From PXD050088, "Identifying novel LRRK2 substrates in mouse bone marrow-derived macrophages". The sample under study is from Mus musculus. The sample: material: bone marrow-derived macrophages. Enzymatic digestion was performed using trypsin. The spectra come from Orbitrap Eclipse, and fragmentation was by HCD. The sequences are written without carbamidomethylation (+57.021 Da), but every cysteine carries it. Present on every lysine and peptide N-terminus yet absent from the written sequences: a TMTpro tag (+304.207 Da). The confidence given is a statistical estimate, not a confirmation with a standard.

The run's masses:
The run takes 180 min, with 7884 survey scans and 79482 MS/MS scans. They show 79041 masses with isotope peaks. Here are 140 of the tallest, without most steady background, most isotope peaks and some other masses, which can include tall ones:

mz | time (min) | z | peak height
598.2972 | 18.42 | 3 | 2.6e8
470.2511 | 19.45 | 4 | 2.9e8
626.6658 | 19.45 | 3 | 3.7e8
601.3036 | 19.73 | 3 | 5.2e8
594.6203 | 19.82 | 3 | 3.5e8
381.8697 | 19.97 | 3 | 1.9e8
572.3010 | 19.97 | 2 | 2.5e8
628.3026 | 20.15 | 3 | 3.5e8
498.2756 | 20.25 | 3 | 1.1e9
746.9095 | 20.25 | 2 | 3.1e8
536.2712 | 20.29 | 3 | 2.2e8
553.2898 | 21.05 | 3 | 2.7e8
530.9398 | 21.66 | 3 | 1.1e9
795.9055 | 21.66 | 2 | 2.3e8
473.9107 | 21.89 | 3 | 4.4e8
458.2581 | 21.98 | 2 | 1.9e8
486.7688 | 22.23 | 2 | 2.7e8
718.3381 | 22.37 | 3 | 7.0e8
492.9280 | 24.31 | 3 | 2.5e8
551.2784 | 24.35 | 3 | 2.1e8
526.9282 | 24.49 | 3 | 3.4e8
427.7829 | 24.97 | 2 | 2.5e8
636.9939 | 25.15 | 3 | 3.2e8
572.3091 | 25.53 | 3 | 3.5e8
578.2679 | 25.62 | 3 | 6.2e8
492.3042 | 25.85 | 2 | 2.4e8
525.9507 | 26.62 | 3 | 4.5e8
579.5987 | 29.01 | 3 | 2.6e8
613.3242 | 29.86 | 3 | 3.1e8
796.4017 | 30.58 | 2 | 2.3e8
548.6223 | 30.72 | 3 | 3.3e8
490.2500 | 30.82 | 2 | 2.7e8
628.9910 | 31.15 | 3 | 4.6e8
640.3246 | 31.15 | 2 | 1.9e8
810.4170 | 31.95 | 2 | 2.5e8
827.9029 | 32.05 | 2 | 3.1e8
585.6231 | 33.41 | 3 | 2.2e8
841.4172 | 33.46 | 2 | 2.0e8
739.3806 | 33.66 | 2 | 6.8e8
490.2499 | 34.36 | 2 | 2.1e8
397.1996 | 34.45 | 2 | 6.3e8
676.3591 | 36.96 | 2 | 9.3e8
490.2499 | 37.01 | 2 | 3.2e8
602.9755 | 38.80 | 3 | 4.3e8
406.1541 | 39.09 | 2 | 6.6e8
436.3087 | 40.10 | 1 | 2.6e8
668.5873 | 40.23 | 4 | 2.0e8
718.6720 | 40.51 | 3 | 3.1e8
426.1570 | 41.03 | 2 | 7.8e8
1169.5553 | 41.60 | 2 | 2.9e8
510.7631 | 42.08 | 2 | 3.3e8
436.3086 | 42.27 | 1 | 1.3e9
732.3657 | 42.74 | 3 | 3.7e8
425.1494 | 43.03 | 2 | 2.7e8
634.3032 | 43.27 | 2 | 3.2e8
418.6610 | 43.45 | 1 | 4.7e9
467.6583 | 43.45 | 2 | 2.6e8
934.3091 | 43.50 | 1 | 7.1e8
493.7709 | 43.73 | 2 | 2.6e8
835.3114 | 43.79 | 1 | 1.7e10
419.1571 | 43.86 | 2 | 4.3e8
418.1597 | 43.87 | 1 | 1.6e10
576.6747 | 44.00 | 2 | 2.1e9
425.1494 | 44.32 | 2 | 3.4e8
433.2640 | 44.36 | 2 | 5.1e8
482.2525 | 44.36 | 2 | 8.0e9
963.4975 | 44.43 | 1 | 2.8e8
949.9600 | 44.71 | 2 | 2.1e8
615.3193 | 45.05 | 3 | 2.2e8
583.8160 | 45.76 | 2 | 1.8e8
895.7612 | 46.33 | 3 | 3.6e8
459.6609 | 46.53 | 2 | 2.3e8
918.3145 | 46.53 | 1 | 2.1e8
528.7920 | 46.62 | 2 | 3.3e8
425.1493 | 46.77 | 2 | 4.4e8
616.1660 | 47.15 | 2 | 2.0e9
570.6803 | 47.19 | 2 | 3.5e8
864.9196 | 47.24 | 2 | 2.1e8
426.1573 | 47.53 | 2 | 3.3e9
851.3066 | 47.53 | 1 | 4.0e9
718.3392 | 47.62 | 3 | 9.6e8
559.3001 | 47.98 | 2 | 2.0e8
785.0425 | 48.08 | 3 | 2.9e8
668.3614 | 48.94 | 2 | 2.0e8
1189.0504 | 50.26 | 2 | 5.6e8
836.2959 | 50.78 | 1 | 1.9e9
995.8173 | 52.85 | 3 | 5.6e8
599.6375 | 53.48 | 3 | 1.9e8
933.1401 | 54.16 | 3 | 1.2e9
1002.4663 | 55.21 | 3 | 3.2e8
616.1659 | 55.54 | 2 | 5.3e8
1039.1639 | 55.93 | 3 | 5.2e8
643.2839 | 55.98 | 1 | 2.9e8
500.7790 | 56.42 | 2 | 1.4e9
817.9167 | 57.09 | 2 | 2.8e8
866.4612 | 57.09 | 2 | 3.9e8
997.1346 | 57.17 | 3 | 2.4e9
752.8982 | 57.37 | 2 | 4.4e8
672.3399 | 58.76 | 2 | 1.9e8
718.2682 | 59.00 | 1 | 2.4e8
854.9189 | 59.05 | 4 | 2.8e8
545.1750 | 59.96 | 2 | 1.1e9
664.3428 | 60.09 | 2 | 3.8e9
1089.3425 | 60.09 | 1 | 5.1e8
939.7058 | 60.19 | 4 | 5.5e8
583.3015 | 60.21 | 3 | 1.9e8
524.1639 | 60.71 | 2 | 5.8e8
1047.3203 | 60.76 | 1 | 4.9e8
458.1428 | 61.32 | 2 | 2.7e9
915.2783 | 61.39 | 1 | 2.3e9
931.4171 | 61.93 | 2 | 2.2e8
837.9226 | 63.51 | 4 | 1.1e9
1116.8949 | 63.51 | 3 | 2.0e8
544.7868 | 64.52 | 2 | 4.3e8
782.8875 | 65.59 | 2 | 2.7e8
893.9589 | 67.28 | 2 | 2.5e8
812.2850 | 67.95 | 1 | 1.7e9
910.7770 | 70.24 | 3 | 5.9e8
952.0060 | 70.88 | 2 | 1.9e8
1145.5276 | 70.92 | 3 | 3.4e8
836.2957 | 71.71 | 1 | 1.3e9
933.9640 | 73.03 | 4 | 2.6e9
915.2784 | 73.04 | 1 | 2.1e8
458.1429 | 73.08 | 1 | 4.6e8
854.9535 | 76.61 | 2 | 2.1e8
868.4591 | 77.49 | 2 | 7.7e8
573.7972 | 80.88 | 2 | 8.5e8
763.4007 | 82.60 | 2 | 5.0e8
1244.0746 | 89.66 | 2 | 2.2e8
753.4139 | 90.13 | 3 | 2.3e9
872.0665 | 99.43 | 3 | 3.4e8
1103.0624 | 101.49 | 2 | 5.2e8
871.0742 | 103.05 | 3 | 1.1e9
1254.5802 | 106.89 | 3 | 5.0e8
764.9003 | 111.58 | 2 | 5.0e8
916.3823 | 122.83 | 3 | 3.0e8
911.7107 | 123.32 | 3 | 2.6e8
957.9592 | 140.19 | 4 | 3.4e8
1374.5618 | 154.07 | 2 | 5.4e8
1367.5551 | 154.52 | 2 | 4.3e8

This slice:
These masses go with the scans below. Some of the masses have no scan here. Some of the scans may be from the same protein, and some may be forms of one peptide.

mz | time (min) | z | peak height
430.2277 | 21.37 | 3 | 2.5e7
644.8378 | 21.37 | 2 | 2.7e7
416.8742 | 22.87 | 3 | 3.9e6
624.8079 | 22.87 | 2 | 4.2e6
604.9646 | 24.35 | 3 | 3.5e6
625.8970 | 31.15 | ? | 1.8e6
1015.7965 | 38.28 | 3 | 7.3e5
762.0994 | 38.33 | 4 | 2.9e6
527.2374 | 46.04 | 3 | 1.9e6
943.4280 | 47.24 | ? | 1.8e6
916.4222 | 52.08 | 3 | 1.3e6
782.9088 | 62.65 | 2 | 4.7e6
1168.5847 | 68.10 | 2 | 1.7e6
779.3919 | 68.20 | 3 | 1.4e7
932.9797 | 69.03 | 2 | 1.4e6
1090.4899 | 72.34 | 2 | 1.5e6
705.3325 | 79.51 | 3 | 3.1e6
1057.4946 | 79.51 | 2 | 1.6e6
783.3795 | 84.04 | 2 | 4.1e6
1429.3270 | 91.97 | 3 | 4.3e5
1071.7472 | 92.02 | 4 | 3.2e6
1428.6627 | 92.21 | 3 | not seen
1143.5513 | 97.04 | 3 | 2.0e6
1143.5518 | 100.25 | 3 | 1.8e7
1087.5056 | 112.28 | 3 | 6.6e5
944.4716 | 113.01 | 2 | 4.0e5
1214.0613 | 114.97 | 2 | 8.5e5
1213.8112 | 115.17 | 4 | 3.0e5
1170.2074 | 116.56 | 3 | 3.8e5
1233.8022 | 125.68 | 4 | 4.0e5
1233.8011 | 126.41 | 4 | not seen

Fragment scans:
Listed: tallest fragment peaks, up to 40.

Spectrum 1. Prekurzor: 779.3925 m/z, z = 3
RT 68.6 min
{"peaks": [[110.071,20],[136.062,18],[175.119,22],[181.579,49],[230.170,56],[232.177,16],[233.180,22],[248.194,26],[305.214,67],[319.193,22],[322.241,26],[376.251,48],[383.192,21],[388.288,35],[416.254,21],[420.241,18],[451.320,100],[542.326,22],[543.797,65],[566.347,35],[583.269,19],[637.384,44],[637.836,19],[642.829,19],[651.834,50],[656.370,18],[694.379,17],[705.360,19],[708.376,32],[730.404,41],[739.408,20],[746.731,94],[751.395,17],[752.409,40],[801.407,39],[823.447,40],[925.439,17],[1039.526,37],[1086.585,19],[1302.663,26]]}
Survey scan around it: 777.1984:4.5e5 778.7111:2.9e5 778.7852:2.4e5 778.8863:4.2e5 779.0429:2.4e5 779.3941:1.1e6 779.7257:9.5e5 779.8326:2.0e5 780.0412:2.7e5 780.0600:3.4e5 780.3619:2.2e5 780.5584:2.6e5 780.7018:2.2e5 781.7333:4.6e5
ID: ARLGEAS[Phospho]DSELADADK, probability 0.98
Peaks accounted for:
- 305.214: intact tag
- 319.193: y3^2+
- 376.251: b1
- 416.254: b5^2+
- 451.320: y1
- 543.797: b8-98^2+
- 566.347: y2
- 637.384: y3
- 651.834: b10-98^2+
- 708.376: b11-98^2+
- 746.731: precursor-98^3+
- 752.409: y4
- 801.407: b13-98^2+
- 823.447: y5
- 1086.585: b8-98
- 1302.663: b10-98

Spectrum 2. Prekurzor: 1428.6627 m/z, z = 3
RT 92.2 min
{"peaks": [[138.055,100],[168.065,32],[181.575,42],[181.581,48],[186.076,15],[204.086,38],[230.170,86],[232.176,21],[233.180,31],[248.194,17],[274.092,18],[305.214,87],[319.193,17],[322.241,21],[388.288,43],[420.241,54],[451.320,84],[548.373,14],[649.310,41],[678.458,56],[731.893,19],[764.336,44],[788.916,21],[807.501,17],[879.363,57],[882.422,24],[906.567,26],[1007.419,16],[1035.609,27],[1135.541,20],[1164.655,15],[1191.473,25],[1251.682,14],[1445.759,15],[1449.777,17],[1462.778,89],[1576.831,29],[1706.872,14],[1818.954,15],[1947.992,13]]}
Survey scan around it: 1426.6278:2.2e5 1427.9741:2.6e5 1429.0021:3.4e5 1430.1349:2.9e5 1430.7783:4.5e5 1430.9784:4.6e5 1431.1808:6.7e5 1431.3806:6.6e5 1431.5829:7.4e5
ID: DNDDDQS[Phospho]DKGTY[Phospho]TIELENPNSEEVEARK, probability 0.30; alternatively DNDDDQS[Phospho]DKGT[Phospho]YTIELENPNSEEVEARK, probability 0.30; alternatively DNDDDQS[Phospho]DKGTYT[Phospho]IELENPNSEEVEARK, probability 0.20; alternatively DNDDDQSDKGT[Phospho]Y[Phospho]TIELENPNSEEVEARK, probability 0.05
Peaks accounted for, taking the likeliest candidate:
- 305.214: intact tag
- 420.241: b1
- 451.320: y1
- 649.310: b3
- 678.458: y3
- 731.893: y10^2+
- 764.336: b4
- 788.916: y11^2+
- 807.501: y4
- 879.363: b5
- 906.567: y5
- 1007.419: b6
- 1035.609: y6
- 1164.655: y7
- 1191.473: b8-98
- 1251.682: y8
- 1445.759: y10-17
- 1462.778: y10
- 1576.831: y11
- 1818.954: y13
- 1947.992: y14

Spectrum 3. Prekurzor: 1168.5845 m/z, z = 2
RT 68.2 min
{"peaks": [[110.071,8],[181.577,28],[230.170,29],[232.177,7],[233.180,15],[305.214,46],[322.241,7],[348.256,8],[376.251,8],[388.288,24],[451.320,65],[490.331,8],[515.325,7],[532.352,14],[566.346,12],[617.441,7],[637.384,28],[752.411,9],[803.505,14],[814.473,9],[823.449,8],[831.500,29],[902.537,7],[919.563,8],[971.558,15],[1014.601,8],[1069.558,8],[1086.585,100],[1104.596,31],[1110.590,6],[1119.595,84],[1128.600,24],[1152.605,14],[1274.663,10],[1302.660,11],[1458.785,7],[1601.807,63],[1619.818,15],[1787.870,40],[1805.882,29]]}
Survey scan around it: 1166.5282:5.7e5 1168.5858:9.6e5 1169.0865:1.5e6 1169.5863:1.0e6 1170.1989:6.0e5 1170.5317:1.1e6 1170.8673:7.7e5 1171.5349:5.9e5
Same neutral mass as scan 1, in a different charge state and at about the same time. The peaks in common include scan 1's b1, y1, y2, y3, y4 and y5.
ID: ARLGEAS[Phospho]DSELADADK, probability 0.85; alternatively ARLGEASDS[Phospho]ELADADK, probability 0.15
Peaks accounted for, taking the likeliest candidate:
- 305.214: intact tag
- 348.256: a1
- 376.251: b1
- 451.320: y1
- 515.325: b2-17
- 532.352: b2
- 566.346: y2
- 617.441: a3
- 637.384: y3
- 752.411: y4
- 803.505: a5
- 814.473: b5-17
- 823.449: y5
- 831.500: b5
- 902.537: b6
- 971.558: b7-98
- 1086.585: b8-98
- 1119.595: precursor-98^2+
- 1152.605: y8
- 1302.660: b10-98
- 1601.807: b13-98
- 1787.870: b15-98

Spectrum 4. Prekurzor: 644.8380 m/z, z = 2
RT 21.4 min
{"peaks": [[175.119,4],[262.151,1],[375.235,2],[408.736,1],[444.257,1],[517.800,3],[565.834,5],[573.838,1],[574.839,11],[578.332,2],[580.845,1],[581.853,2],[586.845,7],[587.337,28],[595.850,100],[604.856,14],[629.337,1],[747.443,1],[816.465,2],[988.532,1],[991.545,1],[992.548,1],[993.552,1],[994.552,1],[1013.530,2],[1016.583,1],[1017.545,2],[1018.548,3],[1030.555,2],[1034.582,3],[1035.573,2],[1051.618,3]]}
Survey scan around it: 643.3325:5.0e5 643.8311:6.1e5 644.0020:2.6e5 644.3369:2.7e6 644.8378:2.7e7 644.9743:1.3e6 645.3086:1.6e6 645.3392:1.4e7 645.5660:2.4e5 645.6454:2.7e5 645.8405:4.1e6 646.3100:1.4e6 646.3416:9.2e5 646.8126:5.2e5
ID: TRANS[Phospho]ISR, probability 0.99
Peaks accounted for:
- 175.119: y1
- 262.151: y2
- 375.235: y3
- 408.736: b5-98^2+
- 444.257: y4-98
- 595.850: precursor-98^2+
- 629.337: y6-98
- 747.443: b4
- 816.465: b5-98
- 1016.583: b7-98

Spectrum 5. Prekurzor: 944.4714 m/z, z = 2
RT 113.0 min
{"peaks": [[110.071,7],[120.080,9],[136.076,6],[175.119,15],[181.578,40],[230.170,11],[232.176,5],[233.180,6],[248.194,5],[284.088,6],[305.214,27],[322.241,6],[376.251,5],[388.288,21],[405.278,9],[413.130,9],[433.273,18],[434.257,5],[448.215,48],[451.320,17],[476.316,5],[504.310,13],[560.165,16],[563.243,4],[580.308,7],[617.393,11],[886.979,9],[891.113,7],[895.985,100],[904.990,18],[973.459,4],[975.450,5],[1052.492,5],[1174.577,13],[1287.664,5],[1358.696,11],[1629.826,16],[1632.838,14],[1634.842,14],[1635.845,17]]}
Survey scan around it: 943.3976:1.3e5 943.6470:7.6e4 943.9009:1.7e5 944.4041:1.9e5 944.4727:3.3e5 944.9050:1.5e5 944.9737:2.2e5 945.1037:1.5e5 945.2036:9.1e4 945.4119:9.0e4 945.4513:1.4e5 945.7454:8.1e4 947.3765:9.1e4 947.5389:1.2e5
ID: QAISLS[Phospho]LVEDGSER, probability 0.70; alternatively QAIS[Phospho]LSLVEDGSER, probability 0.25
Peaks accounted for, taking the likeliest candidate:
- 175.119: y1
- 305.214: intact tag
- 405.278: a1
- 433.273: b1
- 448.215: y4
- 476.316: a2
- 504.310: b2
- 563.243: y5
- 617.393: b3
- 973.459: y9-98

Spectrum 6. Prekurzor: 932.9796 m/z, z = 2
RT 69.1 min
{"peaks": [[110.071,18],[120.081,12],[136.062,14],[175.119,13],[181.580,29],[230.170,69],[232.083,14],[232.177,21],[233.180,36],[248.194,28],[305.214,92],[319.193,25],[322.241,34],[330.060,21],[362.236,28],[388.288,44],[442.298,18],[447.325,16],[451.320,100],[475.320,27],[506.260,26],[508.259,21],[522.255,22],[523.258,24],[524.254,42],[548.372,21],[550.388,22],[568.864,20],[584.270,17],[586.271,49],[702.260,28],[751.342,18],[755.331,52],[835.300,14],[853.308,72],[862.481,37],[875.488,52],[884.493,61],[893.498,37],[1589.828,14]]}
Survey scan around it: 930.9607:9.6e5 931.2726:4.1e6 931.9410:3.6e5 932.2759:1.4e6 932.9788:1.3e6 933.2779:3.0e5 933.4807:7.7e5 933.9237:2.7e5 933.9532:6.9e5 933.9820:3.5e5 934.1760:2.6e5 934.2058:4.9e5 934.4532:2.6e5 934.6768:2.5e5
ID: GITS[Phospho]ENEAEVK, probability 0.55; alternatively GIT[Phospho]SENEAEVK, probability 0.35
Peaks accounted for, taking the likeliest candidate:
- 305.214: intact tag
- 362.236: b1
- 447.325: a2
- 451.320: y1
- 475.320: b2
- 548.372: a3
- 550.388: y2
- 862.481: y5-17

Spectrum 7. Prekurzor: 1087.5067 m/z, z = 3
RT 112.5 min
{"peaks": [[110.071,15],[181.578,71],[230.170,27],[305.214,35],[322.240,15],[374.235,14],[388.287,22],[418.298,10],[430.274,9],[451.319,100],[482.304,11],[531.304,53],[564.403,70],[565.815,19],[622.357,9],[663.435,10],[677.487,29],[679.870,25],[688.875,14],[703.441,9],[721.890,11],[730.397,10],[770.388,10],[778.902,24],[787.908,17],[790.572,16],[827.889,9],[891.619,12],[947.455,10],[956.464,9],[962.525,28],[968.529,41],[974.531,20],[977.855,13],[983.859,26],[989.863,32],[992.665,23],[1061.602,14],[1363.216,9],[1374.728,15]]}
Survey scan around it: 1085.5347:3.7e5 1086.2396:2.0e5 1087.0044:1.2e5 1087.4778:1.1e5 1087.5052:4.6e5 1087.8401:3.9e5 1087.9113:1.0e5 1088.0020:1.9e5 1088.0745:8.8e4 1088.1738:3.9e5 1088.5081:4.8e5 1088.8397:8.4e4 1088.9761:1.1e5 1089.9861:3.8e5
ID: LRERSDS[Phospho]LDTDS[Phospho]S[Phospho]M[Oxidation]DTTLILK, probability 0.70; alternatively LRERSDS[Phospho]LDT[Phospho]DS[Phospho]SM[Oxidation]DTTLILK, probability 0.10; alternatively LRERSDS[Phospho]LDT[Phospho]DSS[Phospho]M[Oxidation]DTTLILK, probability 0.10
Peaks accounted for, taking the likeliest candidate:
- 305.214: intact tag
- 418.298: b1
- 430.274: b4^2+
- 451.319: y1
- 531.304: b6^2+
- 564.403: y2
- 565.815: b7-98^2+
- 622.357: b8-98^2+
- 677.487: y3
- 679.870: b9-98^2+
- 703.441: b3
- 730.397: b10-98^2+
- 787.908: b11-98^2+
- 790.572: y4
- 827.889: b11-18^2+
- 891.619: y5
- 992.665: y6
- 1061.602: b6

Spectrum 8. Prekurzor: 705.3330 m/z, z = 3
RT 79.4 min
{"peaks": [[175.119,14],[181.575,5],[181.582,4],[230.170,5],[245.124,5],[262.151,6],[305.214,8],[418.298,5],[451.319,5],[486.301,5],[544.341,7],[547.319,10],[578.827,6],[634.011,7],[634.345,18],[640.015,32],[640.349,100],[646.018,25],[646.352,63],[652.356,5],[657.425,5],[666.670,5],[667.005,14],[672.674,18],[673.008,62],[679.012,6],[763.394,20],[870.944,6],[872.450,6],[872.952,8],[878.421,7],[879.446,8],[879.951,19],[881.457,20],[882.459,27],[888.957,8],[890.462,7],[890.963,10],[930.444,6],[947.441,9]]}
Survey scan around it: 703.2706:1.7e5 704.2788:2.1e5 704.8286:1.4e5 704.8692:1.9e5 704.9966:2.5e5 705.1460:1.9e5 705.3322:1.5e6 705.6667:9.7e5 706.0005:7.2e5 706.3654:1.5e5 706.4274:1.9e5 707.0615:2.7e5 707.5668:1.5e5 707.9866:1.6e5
ID: LGS[Phospho]LSARS[Phospho]DSEATISR, probability 0.85; alternatively LGSLS[Phospho]ARS[Phospho]DSEATISR, probability 0.10
Peaks accounted for, taking the likeliest candidate:
- 175.119: y1
- 245.124: y2-17
- 262.151: y2
- 305.214: intact tag
- 418.298: b1
- 486.301: b7-98^2+
- 544.341: b3-98
- 547.319: y5
- 657.425: b4-98
- 672.674: precursor-98^3+
- 763.394: y7
- 878.421: y8
- 947.441: y9-98

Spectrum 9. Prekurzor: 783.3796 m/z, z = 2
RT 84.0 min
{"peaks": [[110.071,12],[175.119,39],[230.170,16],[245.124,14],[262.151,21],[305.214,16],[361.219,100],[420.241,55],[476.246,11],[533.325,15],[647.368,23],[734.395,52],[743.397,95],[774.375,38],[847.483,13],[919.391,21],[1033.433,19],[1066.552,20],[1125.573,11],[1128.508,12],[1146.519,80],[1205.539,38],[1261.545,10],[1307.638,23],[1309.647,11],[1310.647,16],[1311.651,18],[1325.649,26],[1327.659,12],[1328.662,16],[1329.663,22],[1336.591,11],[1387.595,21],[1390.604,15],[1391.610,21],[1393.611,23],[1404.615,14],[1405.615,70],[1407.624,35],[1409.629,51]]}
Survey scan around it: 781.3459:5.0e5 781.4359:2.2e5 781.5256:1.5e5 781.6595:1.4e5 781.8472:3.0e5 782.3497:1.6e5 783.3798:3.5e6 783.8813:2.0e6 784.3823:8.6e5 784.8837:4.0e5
ID: DINSLY[Phospho]DVSR, probability 0.99
Peaks accounted for:
- 175.119: y1
- 245.124: y2-17
- 262.151: y2
- 305.214: intact tag
- 361.219: y3
- 420.241: b1
- 476.246: y4
- 533.325: b2
- 647.368: b3
- 734.395: b4
- 774.375: precursor-18^2+
- 847.483: b5
- 919.391: y7
- 1033.433: y8
- 1128.508: y9-18
- 1146.519: y9
- 1205.539: b7

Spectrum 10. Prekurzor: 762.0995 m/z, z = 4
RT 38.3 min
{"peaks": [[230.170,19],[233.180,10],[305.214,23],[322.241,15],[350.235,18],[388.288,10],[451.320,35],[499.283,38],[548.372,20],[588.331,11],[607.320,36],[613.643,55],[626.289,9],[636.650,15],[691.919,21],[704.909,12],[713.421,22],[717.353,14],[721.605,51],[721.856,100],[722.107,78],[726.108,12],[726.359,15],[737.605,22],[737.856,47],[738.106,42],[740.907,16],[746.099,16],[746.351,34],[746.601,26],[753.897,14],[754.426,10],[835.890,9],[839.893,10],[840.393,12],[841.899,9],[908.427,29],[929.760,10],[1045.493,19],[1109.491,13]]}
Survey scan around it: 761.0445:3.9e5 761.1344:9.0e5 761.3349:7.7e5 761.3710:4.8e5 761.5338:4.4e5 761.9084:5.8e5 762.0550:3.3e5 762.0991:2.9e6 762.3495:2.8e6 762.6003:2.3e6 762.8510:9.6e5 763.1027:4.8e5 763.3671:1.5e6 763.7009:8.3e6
ID: M[Oxidation]AELCDS[Phospho]PREQDSESRTSDK, probability 0.90
Peaks accounted for:
- 305.214: intact tag
- 451.320: y1
- 499.283: y6^2+
- 588.331: b3-64
- 607.320: y8^2+
- 613.643: y13^3+
- 626.289: int(PREQD)
- 737.605: precursor-98^4+
- 737.856: precursor-98^4+ isotope
- 738.106: precursor-98^4+ 2nd isotope
- 746.099: precursor-64^4+
- 746.351: b10-98^2+
- 754.426: y4
- 1109.491: b7-98

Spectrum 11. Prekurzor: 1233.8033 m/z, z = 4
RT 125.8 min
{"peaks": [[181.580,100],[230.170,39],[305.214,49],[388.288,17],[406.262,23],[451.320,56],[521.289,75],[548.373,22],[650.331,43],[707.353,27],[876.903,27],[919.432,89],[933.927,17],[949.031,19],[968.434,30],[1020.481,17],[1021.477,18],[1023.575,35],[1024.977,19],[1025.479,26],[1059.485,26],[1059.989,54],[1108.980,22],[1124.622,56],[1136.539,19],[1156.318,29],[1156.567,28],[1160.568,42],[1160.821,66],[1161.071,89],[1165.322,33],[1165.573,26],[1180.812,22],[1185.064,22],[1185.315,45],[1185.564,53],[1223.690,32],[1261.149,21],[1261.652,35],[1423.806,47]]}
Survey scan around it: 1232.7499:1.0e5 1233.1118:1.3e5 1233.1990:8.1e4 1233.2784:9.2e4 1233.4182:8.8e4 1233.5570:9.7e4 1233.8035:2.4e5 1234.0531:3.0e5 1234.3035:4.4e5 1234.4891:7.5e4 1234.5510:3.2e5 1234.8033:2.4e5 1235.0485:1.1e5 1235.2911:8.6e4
ID: TDEGPDTPSYNRDNS[Phospho]IS[Phospho]PES[Phospho]DVDTASTISLVTGETERK, probability 0.65; alternatively TDEGPDTPSYNRDNS[Phospho]IS[Phospho]PESDVDTAS[Phospho]TISLVTGETERK, probability 0.10; alternatively TDEGPDTPSYNRDNS[Phospho]IS[Phospho]PESDVDT[Phospho]ASTISLVTGETERK, probability 0.05
Peaks accounted for, taking the likeliest candidate:
- 305.214: intact tag
- 406.262: b1
- 451.320: y1
- 521.289: b2
- 650.331: b3
- 707.353: b4
- 876.903: b13^2+
- 919.432: b6
- 933.927: b14^2+
- 949.031: y15^2+
- 968.434: b15-98^2+
- 1020.481: b7
- 1021.477: b7 isotope
- 1023.575: y6
- 1024.977: b16-98^2+
- 1025.479: b16-98^2+ isotope
- 1124.622: y7
- 1223.690: y8
- 1261.149: y21-98^2+
- 1261.652: y21-98^2+ isotope
- 1423.806: y10

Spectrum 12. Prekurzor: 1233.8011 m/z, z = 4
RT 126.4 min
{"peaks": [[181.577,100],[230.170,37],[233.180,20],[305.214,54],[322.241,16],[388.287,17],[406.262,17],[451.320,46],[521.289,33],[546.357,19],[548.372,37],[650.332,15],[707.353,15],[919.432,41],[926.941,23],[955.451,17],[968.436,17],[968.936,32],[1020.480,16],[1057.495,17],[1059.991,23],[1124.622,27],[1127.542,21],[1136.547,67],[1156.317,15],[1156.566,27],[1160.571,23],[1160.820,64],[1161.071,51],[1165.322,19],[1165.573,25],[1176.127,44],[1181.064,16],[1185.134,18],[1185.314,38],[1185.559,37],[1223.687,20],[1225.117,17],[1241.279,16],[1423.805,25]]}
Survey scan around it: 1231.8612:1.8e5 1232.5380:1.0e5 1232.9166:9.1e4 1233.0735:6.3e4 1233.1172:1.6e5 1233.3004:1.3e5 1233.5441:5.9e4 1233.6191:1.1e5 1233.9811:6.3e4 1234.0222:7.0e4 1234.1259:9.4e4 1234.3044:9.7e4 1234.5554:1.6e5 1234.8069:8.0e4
ID: TDEGPDTPSYNRDNS[Phospho]IS[Phospho]PESDVDTAS[Phospho]TISLVTGETERK, probability 0.15; alternatively TDEGPDTPS[Phospho]YNRDNSIS[Phospho]PES[Phospho]DVDTASTISLVTGETERK, probability 0.15; alternatively TDEGPDTPSYNRDNS[Phospho]IS[Phospho]PES[Phospho]DVDTASTISLVTGETERK, probability 0.15; alternatively TDEGPDTPSYNRDNS[Phospho]IS[Phospho]PESDVDT[Phospho]ASTISLVTGETERK, probability 0.10
Peaks accounted for, taking the likeliest candidate:
- 305.214: intact tag
- 406.262: b1
- 451.320: y1
- 521.289: b2
- 650.332: b3
- 707.353: b4
- 919.432: b6
- 968.436: b15-98^2+
- 968.936: b15-98^2+ isotope
- 1020.480: b7
- 1124.622: y7
- 1223.687: y8
- 1423.805: y10

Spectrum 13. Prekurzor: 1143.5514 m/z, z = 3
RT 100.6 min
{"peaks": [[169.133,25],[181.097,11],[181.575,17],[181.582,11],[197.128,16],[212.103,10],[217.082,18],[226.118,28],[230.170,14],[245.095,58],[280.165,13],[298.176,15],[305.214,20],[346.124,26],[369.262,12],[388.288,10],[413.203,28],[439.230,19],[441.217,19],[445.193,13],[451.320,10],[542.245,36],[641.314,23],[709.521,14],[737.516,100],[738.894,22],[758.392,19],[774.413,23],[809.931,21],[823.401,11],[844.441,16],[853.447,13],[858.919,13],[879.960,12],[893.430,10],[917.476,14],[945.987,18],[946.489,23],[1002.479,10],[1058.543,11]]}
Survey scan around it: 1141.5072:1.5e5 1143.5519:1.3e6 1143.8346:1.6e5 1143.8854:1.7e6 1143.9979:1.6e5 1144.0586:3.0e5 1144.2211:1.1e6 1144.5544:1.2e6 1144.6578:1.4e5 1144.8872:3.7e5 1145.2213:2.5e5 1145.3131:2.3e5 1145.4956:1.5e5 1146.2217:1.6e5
ID: KPS[Phospho]EGEEEAASAGGPQVNPM[Oxidation]PVTDEVV, probability 0.90
Peaks accounted for:
- 212.103: int(GGP)
- 280.165: int(PVT-18)
- 298.176: int(PVT)
- 305.214: intact tag
- 346.124: int(TDE)
- 369.262: b1^2+
- 413.203: int(PVTD)
- 439.230: int(PQVN)
- 441.217: int(PM[Oxidation]PV)
- 445.193: int(VTDE)
- 542.245: int(PVTDE)
- 641.314: int(PVTDEV)
- 709.521: a1
- 737.516: b1
- 738.894: b8-98^2+
- 758.392: y7
- 774.413: b9-98^2+
- 809.931: b10-98^2+
- 823.401: b9^2+
- 853.447: b11-98^2+
- 858.919: b10^2+
- 893.430: b11-18^2+
- 917.476: b13-98^2+
- 945.987: b14-98^2+
- 946.489: b14-98^2+ isotope
- 1002.479: y9
- 1058.543: b16-98^2+

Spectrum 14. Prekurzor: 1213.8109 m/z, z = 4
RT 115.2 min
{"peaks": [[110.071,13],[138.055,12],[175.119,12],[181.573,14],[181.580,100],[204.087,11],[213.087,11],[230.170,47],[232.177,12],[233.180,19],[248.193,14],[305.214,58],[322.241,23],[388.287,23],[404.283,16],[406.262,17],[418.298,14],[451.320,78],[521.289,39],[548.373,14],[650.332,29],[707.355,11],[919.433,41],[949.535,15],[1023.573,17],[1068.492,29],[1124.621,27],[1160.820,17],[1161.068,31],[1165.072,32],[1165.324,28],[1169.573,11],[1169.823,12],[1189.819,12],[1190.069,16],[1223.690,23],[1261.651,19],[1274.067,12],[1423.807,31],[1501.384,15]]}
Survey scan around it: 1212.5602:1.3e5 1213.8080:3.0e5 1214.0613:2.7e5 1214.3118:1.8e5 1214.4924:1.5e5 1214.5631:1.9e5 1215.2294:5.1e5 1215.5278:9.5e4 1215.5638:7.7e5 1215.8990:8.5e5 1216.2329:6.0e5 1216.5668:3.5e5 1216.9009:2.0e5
ID: TDEGPDT[Phospho]PSYNRDNSISPESDVDTAS[Phospho]TISLVTGETERK, probability 0.10; alternatively TDEGPDTPSYNRDNSIS[Phospho]PESDVDTAS[Phospho]TISLVTGETERK, probability 0.10; alternatively TDEGPDT[Phospho]PSYNRDNSISPES[Phospho]DVDTASTISLVTGETERK, probability 0.05; alternatively TDEGPDTPSYNRDNSIS[Phospho]PES[Phospho]DVDTASTISLVTGETERK, probability 0.05
Peaks accounted for, taking the likeliest candidate:
- 305.214: intact tag
- 406.262: b1
- 451.320: y1
- 521.289: b2
- 650.332: b3
- 707.355: b4
- 919.433: b6
- 949.535: y5-17
- 1023.573: y6
- 1068.492: b17-98^2+
- 1124.621: y7
- 1223.690: y8
- 1423.807: y10

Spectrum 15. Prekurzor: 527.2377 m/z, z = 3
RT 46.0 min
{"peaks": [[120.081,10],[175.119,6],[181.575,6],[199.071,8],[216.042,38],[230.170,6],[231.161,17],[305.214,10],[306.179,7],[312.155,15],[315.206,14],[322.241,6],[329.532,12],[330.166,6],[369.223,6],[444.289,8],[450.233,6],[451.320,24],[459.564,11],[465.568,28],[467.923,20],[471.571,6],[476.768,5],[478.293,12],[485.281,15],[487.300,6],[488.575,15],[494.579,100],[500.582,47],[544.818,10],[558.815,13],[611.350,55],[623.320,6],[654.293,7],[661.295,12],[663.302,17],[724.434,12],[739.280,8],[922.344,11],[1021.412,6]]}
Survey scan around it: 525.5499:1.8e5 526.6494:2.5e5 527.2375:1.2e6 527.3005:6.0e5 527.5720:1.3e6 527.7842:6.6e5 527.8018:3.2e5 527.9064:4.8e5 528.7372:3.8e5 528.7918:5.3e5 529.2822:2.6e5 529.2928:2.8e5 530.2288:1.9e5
ID: RVS[Phospho]NSRFY[Phospho]S, probability 0.75; alternatively RVS[Phospho]NS[Phospho]RFYS, probability 0.10; alternatively RVS[Phospho]NSRFYS[Phospho], probability 0.10
Peaks accounted for, taking the likeliest candidate:
- 120.081: imm F
- 216.042: imm Y(ph)
- 231.161: b1^2+
- 305.214: intact tag
- 315.206: b3-98^2+
- 494.579: precursor-98^3+
- 739.280: y5
- 922.344: y7-98
- 1021.412: y8-98

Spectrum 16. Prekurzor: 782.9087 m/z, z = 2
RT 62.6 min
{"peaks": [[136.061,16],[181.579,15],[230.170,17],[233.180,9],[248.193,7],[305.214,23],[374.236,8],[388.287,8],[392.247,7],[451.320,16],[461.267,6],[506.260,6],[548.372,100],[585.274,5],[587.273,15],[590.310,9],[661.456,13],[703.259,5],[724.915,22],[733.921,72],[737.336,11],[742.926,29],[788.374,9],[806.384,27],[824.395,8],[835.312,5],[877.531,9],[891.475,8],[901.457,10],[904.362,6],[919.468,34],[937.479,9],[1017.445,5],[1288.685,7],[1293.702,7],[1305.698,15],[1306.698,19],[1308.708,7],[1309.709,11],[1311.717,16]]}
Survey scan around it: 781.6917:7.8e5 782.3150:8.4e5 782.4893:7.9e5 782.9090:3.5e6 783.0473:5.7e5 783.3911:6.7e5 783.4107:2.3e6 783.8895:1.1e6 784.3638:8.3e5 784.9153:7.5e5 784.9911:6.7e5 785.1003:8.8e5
ID: SS[Phospho]ESELPK, probability 0.90; alternatively S[Phospho]SESELPK, probability 0.10
Peaks accounted for, taking the likeliest candidate:
- 305.214: intact tag
- 392.247: b1
- 451.320: y1
- 461.267: b2-98
- 548.372: y2
- 590.310: b3-98
- 661.456: y3
- 733.921: precursor-98^2+
- 806.384: b5-98
- 877.531: y5
- 904.362: b5
- 919.468: b6-98
- 1017.445: b6

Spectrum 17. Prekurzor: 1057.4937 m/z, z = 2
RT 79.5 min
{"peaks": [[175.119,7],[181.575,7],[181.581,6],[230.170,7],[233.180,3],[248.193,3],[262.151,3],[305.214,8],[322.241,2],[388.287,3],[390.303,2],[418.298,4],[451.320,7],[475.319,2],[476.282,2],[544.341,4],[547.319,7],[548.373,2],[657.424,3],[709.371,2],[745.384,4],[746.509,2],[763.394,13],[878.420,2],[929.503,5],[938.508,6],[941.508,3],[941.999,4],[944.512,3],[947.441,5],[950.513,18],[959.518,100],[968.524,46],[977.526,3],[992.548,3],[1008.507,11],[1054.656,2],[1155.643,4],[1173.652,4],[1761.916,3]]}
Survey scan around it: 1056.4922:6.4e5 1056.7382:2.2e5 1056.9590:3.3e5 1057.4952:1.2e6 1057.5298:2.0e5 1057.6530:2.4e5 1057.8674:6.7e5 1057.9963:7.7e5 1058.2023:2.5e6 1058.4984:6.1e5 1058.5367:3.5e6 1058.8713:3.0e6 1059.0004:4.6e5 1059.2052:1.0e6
Same neutral mass as scan 8, at another charge and at about the same time. Recurring here: that scan's b1, y1, y2, y5, y7 and y8.
ID: LGS[Phospho]LSARS[Phospho]DSEATISR, probability 0.80; alternatively LGS[Phospho]LS[Phospho]ARSDSEATISR, probability 0.10
Peaks accounted for, taking the likeliest candidate:
- 175.119: y1
- 262.151: y2
- 305.214: intact tag
- 390.303: a1
- 418.298: b1
- 475.319: b2
- 476.282: y4
- 544.341: b3-98
- 547.319: y5
- 657.424: b4-98
- 745.384: y7-18
- 763.394: y7
- 878.420: y8
- 947.441: y9-98
- 1008.507: precursor-98^2+

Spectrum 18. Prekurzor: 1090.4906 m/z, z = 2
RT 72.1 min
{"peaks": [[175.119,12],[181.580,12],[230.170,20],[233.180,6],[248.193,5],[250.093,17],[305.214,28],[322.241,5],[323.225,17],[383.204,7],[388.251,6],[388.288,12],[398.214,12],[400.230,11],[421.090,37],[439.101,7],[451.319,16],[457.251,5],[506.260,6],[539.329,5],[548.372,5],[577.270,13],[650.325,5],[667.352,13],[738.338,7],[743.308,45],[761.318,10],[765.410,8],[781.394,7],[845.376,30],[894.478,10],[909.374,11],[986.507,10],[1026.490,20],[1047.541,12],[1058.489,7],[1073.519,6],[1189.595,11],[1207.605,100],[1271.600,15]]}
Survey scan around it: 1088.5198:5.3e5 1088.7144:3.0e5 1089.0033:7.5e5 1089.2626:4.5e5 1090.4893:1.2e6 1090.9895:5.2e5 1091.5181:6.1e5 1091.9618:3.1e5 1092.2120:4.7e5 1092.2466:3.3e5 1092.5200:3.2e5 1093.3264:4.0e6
ID: M[Oxidation]Y[Phospho]VDPSEINPSM[Oxidation]PQR, probability 0.60
Peaks accounted for:
- 175.119: y1
- 305.214: intact tag
- 383.204: y3-17
- 400.230: y3
- 667.352: y6-64
- 781.394: y7-64
- 845.376: b4-64
- 894.478: y8-64
- 909.374: b4
- 1058.489: precursor-64^2+
- 1207.605: y11-64
- 1271.600: y11

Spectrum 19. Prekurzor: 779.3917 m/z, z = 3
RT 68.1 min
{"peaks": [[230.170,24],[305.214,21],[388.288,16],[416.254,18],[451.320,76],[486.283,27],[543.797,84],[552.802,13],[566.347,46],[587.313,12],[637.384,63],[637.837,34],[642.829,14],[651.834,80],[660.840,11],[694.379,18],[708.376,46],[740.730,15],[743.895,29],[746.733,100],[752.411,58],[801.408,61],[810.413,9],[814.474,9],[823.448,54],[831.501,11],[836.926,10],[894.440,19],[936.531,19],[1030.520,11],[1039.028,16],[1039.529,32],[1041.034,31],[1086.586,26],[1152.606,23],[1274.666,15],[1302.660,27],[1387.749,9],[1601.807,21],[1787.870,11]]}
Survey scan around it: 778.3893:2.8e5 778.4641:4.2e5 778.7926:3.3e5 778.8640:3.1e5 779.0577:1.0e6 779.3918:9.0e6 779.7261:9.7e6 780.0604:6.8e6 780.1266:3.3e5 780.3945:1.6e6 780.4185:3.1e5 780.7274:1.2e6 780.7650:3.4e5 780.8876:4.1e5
The same neutral mass as scan 3, in a different charge state and at about the same time. The peaks in common include scan 3's b5, y1, y2, y3, y4, y5 and y8.
ID: ARLGEAS[Phospho]DSELADADK, probability 0.99
Peaks accounted for:
- 305.214: intact tag
- 416.254: b5^2+
- 451.320: y1
- 486.283: b7-98^2+
- 543.797: b8-98^2+
- 566.347: y2
- 587.313: b9-98^2+
- 637.384: y3
- 651.834: b10-98^2+
- 708.376: b11-98^2+
- 743.895: b12-98^2+
- 746.733: precursor-98^3+
- 752.411: y4
- 801.408: b13-98^2+
- 814.474: b5-17
- 823.448: y5
- 831.501: b5
- 836.926: b14-98^2+
- 894.440: b15-98^2+
- 936.531: y6
- 1086.586: b8-98
- 1152.606: y8
- 1302.660: b10-98
- 1601.807: b13-98
- 1787.870: b15-98

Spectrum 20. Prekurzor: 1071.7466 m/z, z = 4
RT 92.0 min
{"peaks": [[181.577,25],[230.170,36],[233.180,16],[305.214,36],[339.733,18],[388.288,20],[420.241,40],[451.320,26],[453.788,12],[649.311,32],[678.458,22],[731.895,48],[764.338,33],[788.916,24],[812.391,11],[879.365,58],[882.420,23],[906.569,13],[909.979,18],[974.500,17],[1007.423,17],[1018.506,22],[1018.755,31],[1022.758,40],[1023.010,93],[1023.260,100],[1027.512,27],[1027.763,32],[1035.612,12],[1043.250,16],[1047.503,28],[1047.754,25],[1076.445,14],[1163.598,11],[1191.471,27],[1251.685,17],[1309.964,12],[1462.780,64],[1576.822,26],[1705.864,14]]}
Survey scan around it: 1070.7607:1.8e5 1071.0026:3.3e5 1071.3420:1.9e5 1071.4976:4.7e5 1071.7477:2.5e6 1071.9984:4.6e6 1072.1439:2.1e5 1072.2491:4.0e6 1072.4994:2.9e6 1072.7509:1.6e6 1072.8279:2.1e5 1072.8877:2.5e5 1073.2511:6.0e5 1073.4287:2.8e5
ID: DNDDDQS[Phospho]DKGTY[Phospho]TIELENPNSEEVEARK, probability 0.40; alternatively DNDDDQS[Phospho]DKGT[Phospho]YTIELENPNSEEVEARK, probability 0.30; alternatively DNDDDQS[Phospho]DKGTYT[Phospho]IELENPNSEEVEARK, probability 0.25
Peaks accounted for, taking the likeliest candidate:
- 305.214: intact tag
- 339.733: y3^2+
- 420.241: b1
- 451.320: y1
- 453.788: y5^2+
- 649.311: b3
- 678.458: y3
- 731.895: y10^2+
- 764.338: b4
- 788.916: y11^2+
- 812.391: b9-98^2+
- 879.365: b5
- 906.569: y5
- 909.979: y13^2+
- 974.500: y14^2+
- 1007.423: b6
- 1035.612: y6
- 1076.445: b7-98
- 1191.471: b8-98
- 1251.685: y8
- 1462.780: y10
- 1576.822: y11
- 1705.864: y12

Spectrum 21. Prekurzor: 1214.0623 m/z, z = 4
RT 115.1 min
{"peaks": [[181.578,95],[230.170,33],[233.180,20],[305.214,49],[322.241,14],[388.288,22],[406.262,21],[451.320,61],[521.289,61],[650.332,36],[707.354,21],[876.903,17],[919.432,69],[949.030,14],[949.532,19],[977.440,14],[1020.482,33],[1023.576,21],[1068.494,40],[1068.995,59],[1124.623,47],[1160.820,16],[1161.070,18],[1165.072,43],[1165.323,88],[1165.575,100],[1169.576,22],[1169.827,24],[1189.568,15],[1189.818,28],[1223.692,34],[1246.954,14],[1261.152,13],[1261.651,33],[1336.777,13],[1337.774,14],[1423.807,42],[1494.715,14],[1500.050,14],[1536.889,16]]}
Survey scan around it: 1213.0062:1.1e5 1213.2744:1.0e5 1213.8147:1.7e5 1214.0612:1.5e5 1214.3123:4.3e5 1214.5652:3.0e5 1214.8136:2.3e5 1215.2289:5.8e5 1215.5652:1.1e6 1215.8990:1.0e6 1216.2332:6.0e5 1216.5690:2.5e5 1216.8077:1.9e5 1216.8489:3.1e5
ID: TDEGPDTPSYNRDNSIS[Phospho]PES[Phospho]DVDTASTISLVTGETERK with an M+1 precursor, probability 0.70; alternatively TDEGPDTPSYNRDNSIS[Phospho]PESDVDTAS[Phospho]TISLVTGETERK with an M+1 precursor, probability 0.10; alternatively TDEGPDTPSYNRDNSIS[Phospho]PESDVDT[Phospho]ASTISLVTGETERK with an M+1 precursor, probability 0.05
Peaks accounted for, taking the likeliest candidate:
- 305.214: intact tag
- 406.262: b1
- 451.320: y1
- 521.289: b2
- 650.332: b3
- 707.354: b4
- 876.903: b13^2+
- 919.432: b6
- 949.030: y15^2+
- 949.532: y5-17
- 977.440: b15^2+
- 1020.482: b7
- 1023.576: y6
- 1068.494: b17-98^2+
- 1068.995: b17-98^2+ isotope
- 1124.623: y7
- 1223.692: y8
- 1261.152: y21-98^2+
- 1261.651: y21-98^2+ isotope
- 1336.777: y9
- 1337.774: y9 isotope
- 1423.807: y10
- 1536.889: y11

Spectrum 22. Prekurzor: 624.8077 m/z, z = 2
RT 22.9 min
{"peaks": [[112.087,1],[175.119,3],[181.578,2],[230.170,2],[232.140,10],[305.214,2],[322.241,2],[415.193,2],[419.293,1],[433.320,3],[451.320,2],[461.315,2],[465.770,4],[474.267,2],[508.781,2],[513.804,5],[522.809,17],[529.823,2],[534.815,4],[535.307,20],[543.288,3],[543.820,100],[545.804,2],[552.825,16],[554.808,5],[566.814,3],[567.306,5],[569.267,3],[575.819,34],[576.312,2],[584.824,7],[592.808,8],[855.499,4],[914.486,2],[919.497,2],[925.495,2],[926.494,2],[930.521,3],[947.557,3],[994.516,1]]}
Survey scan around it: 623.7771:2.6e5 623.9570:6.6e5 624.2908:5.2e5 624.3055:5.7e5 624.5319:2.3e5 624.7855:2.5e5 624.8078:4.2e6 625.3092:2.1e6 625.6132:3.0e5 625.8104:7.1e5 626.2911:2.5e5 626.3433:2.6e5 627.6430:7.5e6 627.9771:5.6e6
ID: RM[Oxidation]S[Phospho]LEGR, probability 0.99
Peaks accounted for:
- 112.087: imm R-17
- 175.119: y1
- 232.140: y2
- 305.214: intact tag
- 433.320: a1
- 461.315: b1
- 474.267: y4
- 543.288: y5-98
- 575.819: precursor-98^2+
- 592.808: precursor-64^2+
- 919.497: b5-98

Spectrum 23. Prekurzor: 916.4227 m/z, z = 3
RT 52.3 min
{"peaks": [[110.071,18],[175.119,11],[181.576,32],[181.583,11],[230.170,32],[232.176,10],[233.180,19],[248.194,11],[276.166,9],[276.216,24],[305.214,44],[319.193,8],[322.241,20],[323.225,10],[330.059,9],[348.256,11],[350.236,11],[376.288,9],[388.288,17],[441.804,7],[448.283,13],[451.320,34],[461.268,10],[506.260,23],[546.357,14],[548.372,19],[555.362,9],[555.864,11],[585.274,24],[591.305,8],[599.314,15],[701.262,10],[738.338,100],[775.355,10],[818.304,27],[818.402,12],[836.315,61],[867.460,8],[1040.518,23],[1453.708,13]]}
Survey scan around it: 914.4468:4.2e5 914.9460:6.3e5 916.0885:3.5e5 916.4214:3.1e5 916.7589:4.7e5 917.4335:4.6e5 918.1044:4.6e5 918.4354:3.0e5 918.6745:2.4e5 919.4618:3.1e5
ID: SS[Phospho]PVNNHSSPSQTPALCPPETR, probability 0.40; alternatively SSPVNNHSS[Phospho]PSQTPALCPPETR, probability 0.15; alternatively S[Phospho]SPVNNHSSPSQTPALCPPETR, probability 0.10; alternatively SSPVNNHS[Phospho]SPSQTPALCPPETR, probability 0.05
Peaks accounted for, taking the likeliest candidate:
- 110.071: imm H
- 175.119: y1
- 276.166: y2
- 305.214: intact tag
- 461.268: b2-98
- 599.314: y5
- 1040.518: y9
- 1453.708: y13

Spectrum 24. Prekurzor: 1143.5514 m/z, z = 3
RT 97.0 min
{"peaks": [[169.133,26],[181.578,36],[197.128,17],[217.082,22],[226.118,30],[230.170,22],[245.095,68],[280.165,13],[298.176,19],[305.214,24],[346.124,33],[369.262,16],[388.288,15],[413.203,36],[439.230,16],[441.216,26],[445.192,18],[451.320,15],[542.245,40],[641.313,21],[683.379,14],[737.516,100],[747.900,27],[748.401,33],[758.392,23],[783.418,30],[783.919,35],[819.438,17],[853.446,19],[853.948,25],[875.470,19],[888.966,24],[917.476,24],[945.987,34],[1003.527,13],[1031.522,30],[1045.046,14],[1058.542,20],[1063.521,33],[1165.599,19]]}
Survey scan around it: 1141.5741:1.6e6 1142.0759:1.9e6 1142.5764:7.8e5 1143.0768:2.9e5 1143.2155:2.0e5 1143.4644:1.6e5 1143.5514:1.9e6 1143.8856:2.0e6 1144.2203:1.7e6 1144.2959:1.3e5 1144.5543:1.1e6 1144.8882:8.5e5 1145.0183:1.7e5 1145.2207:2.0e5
The same precursor as scan 13, but 4 min earlier. A modification may sit on another residue here, which would move the fragments between the two sites. The peaks in common include that scan's b1, b1^2+ and y7.
ID: KPSEGEEEAAS[Phospho]AGGPQVNPM[Oxidation]PVTDEVV, probability 0.90
Peaks accounted for:
- 280.165: int(PVT-18)
- 298.176: int(PVT)
- 305.214: intact tag
- 346.124: int(TDE)
- 369.262: b1^2+
- 413.203: int(PVTD)
- 439.230: int(PQVN)
- 441.216: int(PM[Oxidation]PV)
- 445.192: int(VTDE)
- 542.245: int(PVTDE)
- 641.313: int(PVTDEV)
- 683.379: b7^2+
- 737.516: b1
- 747.900: b8^2+
- 748.401: b8^2+ isotope
- 758.392: y7
- 783.418: b9^2+
- 783.919: b9^2+ isotope
- 853.446: b11-98^2+
- 853.948: b11-98^2+ isotope
- 888.966: b12-98^2+
- 917.476: b13-98^2+
- 945.987: b14-98^2+
- 1058.542: b16-98^2+

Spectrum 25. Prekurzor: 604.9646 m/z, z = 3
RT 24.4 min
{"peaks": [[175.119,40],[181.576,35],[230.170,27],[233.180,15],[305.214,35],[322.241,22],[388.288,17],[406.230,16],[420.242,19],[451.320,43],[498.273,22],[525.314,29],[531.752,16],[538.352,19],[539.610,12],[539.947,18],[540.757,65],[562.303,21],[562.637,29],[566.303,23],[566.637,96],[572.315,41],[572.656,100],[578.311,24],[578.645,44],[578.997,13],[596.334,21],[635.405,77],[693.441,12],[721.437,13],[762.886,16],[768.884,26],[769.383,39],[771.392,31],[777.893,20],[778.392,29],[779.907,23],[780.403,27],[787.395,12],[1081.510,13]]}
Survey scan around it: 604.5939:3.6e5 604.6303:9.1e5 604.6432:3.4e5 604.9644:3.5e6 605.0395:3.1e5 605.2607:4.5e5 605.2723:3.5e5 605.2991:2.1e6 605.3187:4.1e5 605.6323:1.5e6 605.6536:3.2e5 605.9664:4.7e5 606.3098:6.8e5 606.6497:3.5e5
ID: DRCSTSS[Phospho]PSK, probability 0.70; alternatively DRCSTS[Phospho]SPSK, probability 0.10; alternatively DRCST[Phospho]SSPSK, probability 0.05
Peaks accounted for, taking the likeliest candidate:
- 305.214: intact tag
- 420.242: b1
- 451.320: y1
- 538.352: y2
- 540.757: b7-98^2+
- 572.315: precursor-98^3+
- 635.405: y3

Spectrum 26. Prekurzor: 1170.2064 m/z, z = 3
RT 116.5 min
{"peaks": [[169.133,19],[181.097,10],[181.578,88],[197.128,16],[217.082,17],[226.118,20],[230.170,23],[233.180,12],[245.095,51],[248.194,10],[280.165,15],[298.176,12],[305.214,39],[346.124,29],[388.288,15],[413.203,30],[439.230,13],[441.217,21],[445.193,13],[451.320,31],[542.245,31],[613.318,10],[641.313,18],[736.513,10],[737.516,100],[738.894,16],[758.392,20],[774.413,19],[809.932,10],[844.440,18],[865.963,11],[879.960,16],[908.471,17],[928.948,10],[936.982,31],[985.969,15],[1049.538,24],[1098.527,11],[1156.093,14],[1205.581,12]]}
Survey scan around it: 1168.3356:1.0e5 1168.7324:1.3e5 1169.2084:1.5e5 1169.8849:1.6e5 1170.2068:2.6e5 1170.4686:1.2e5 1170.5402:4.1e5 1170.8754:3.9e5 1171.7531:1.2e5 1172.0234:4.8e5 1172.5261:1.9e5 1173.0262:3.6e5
ID: KPS[Phospho]EGEEEAAS[Phospho]AGGPQVNPM[Oxidation]PVTDEVV, probability 0.90
Peaks accounted for:
- 280.165: int(PVT-18)
- 298.176: int(PVT)
- 305.214: intact tag
- 346.124: int(TDE)
- 413.203: int(PVTD)
- 439.230: int(PQVN)
- 441.217: int(PM[Oxidation]PV)
- 445.193: int(VTDE)
- 542.245: int(PVTDE)
- 641.313: int(PVTDEV)
- 737.516: b1
- 738.894: b8-98^2+
- 758.392: y7
- 774.413: b9-98^2+
- 809.932: b10-98^2+
- 928.948: b12-98^2+
- 985.969: b14-98^2+
- 1098.527: y10-18

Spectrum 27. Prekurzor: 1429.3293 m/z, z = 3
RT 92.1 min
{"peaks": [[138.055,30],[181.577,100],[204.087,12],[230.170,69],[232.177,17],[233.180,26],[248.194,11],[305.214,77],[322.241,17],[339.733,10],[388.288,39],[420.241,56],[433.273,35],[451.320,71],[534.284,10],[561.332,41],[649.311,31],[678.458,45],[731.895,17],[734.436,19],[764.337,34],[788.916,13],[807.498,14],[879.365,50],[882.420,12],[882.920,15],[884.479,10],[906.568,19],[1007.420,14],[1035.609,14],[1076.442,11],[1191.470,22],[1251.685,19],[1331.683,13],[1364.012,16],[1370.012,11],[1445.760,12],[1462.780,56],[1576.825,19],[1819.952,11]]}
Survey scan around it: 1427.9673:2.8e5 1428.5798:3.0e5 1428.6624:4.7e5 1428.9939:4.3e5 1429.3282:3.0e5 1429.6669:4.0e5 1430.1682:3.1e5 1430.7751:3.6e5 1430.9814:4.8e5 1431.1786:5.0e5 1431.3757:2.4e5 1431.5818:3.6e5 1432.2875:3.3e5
ID: DNDDDQS[Phospho]DKGT[Phospho]YTIELENPNSEEVEARK with an M+2 precursor, probability 0.30; alternatively DNDDDQS[Phospho]DKGTY[Phospho]TIELENPNSEEVEARK with an M+2 precursor, probability 0.25; alternatively DNDDDQS[Phospho]DKGTYT[Phospho]IELENPNSEEVEARK with an M+2 precursor, probability 0.25; alternatively DNDDDQSDKGT[Phospho]Y[Phospho]TIELENPNSEEVEARK with an M+2 precursor, probability 0.05
Peaks accounted for, taking the likeliest candidate:
- 305.214: intact tag
- 339.733: y3^2+
- 420.241: b1
- 451.320: y1
- 534.284: b2
- 649.311: b3
- 678.458: y3
- 731.895: y10^2+
- 764.337: b4
- 788.916: y11^2+
- 807.498: y4
- 879.365: b5
- 906.568: y5
- 1007.420: b6
- 1035.609: y6
- 1076.442: b7-98
- 1191.470: b8-98
- 1251.685: y8
- 1445.760: y10-17
- 1462.780: y10
- 1576.825: y11

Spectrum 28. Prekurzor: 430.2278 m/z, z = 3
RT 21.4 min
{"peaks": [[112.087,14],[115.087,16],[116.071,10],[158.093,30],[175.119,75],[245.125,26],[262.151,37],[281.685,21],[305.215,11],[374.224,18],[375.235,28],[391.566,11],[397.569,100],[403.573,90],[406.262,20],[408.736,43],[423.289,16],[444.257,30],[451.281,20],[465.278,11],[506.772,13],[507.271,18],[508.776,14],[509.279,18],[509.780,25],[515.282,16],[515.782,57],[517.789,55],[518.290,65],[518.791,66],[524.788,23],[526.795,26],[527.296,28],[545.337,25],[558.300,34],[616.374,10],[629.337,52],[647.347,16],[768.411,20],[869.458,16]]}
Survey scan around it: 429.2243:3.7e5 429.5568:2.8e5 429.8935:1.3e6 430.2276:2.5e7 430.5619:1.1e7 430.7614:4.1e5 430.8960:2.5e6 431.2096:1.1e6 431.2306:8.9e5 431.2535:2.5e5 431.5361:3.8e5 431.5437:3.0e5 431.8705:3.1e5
The same neutral mass as scan 4, in a different charge state and at about the same time. The peaks in common include scan 4's y1, y2 and y3.
ID: TRANS[Phospho]ISR, probability 0.99
Peaks accounted for:
- 112.087: imm R-17
- 158.093: y1-17
- 175.119: y1
- 245.125: y2-17
- 262.151: y2
- 281.685: b2^2+
- 305.215: intact tag
- 374.224: b4^2+
- 375.235: y3
- 397.569: precursor-98^3+
- 406.262: b1
- 408.736: b5-98^2+
- 444.257: y4-98
- 465.278: b6-98^2+
- 545.337: b2-17
- 558.300: y5-98
- 616.374: b3-17
- 629.337: y6-98

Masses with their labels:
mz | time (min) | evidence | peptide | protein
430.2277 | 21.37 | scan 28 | TRANS[Phospho]ISR | Cep170
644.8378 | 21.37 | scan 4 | TRANS[Phospho]ISR | Cep170
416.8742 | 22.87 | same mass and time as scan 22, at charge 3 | RM[Oxidation]S[Phospho]LEGR | Casp8
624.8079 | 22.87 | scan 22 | RM[Oxidation]S[Phospho]LEGR | Casp8
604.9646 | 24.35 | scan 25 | DRCSTSS[Phospho]PSK (site uncertain) | Cep170
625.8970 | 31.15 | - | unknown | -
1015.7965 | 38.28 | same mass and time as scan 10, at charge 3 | M[Oxidation]AELCDS[Phospho]PREQDSESRTSDK | Casp8
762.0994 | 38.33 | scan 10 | M[Oxidation]AELCDS[Phospho]PREQDSESRTSDK | Casp8
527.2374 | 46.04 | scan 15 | RVS[Phospho]NSRFY[Phospho]S (site uncertain) | Plcg2
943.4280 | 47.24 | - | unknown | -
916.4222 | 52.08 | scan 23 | SS[Phospho]PVNNHSSPSQTPALCPPETR (only a guess) | Cep170, if the peptide is right
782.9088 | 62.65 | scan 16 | SS[Phospho]ESELPK (site uncertain) | Cep170
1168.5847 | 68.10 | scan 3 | ARLGEAS[Phospho]DSELADADK (site uncertain) | Cep170
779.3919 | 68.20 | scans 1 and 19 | ARLGEAS[Phospho]DSELADADK | Cep170
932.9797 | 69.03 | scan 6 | GITS[Phospho]ENEAEVK (site uncertain) | Wfs1
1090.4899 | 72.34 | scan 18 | M[Oxidation]Y[Phospho]VDPSEINPSM[Oxidation]PQR (uncertain) | Plcg2, if the peptide is right
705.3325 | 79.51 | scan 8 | LGS[Phospho]LSARS[Phospho]DSEATISR (site uncertain) | Cep170
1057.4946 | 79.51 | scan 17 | LGS[Phospho]LSARS[Phospho]DSEATISR (site uncertain) | Cep170
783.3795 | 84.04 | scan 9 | DINSLY[Phospho]DVSR | Plcg2
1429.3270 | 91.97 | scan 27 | DNDDDQS[Phospho]DKGT[Phospho]YTIELENPNSEEVEARK with an M+2 precursor (site uncertain) | Cep170
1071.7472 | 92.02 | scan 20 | DNDDDQS[Phospho]DKGTY[Phospho]TIELENPNSEEVEARK (site uncertain) | Cep170
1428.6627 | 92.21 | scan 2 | DNDDDQS[Phospho]DKGTY[Phospho]TIELENPNSEEVEARK (site uncertain) | Cep170
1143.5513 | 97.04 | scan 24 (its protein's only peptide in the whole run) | KPSEGEEEAAS[Phospho]AGGPQVNPM[Oxidation]PVTDEVV | Cyba (rests on one peptide)
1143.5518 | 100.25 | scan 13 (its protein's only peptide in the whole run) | KPS[Phospho]EGEEEAASAGGPQVNPM[Oxidation]PVTDEVV | Cyba (rests on one peptide)
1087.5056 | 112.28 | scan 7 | LRERSDS[Phospho]LDTDS[Phospho]S[Phospho]M[Oxidation]DTTLILK (site uncertain) | Cep170
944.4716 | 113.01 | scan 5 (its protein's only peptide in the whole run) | QAISLS[Phospho]LVEDGSER (site uncertain) | Tjap1 (rests on one peptide)
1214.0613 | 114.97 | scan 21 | TDEGPDTPSYNRDNSIS[Phospho]PES[Phospho]DVDTASTISLVTGETERK with an M+1 precursor (site uncertain) | Cep170
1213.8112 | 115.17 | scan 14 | TDEGPDT[Phospho]PSYNRDNSISPESDVDTAS[Phospho]TISLVTGETERK (only a guess) | Cep170, if the peptide is right
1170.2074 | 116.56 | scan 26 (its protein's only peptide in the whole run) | KPS[Phospho]EGEEEAAS[Phospho]AGGPQVNPM[Oxidation]PVTDEVV | Cyba (rests on one peptide)
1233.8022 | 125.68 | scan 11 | TDEGPDTPSYNRDNS[Phospho]IS[Phospho]PES[Phospho]DVDTASTISLVTGETERK (uncertain) | Cep170, if the peptide is right
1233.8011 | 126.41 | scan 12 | TDEGPDTPSYNRDNS[Phospho]IS[Phospho]PESDVDTAS[Phospho]TISLVTGETERK (only a guess) | Cep170, if the peptide is right

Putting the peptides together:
- Scans 1, 2, 3, 4, 7, 8, 16, 17, 19, 20, 21, 25, 27 and 28: 8 peptides of Centrosomal protein of 170 kDa (Cep170, Q6A065). These scans cover residues 125-132, 488-515, 866-886, 906-943, 957-966, 1096-1111, 1148-1163 and 1191-1198 of its 1588 residues. Scans 11, 12, 14 and 23 may belong here too.
- Scans 9 and 15: 2 peptides of 1-phosphatidylinositol 4,5-bisphosphate phosphodiesterase gamma-2 (Plcg2, Q8CIH5). These scans cover residues 748-757 and 1257-1265 of its 1265 residues. Scan 18 may belong here too.
- Scans 10 and 22: 2 peptides of Caspase-8 (Casp8, O89110). These scans cover residues 186-192 and 207-226 of its 480 residues.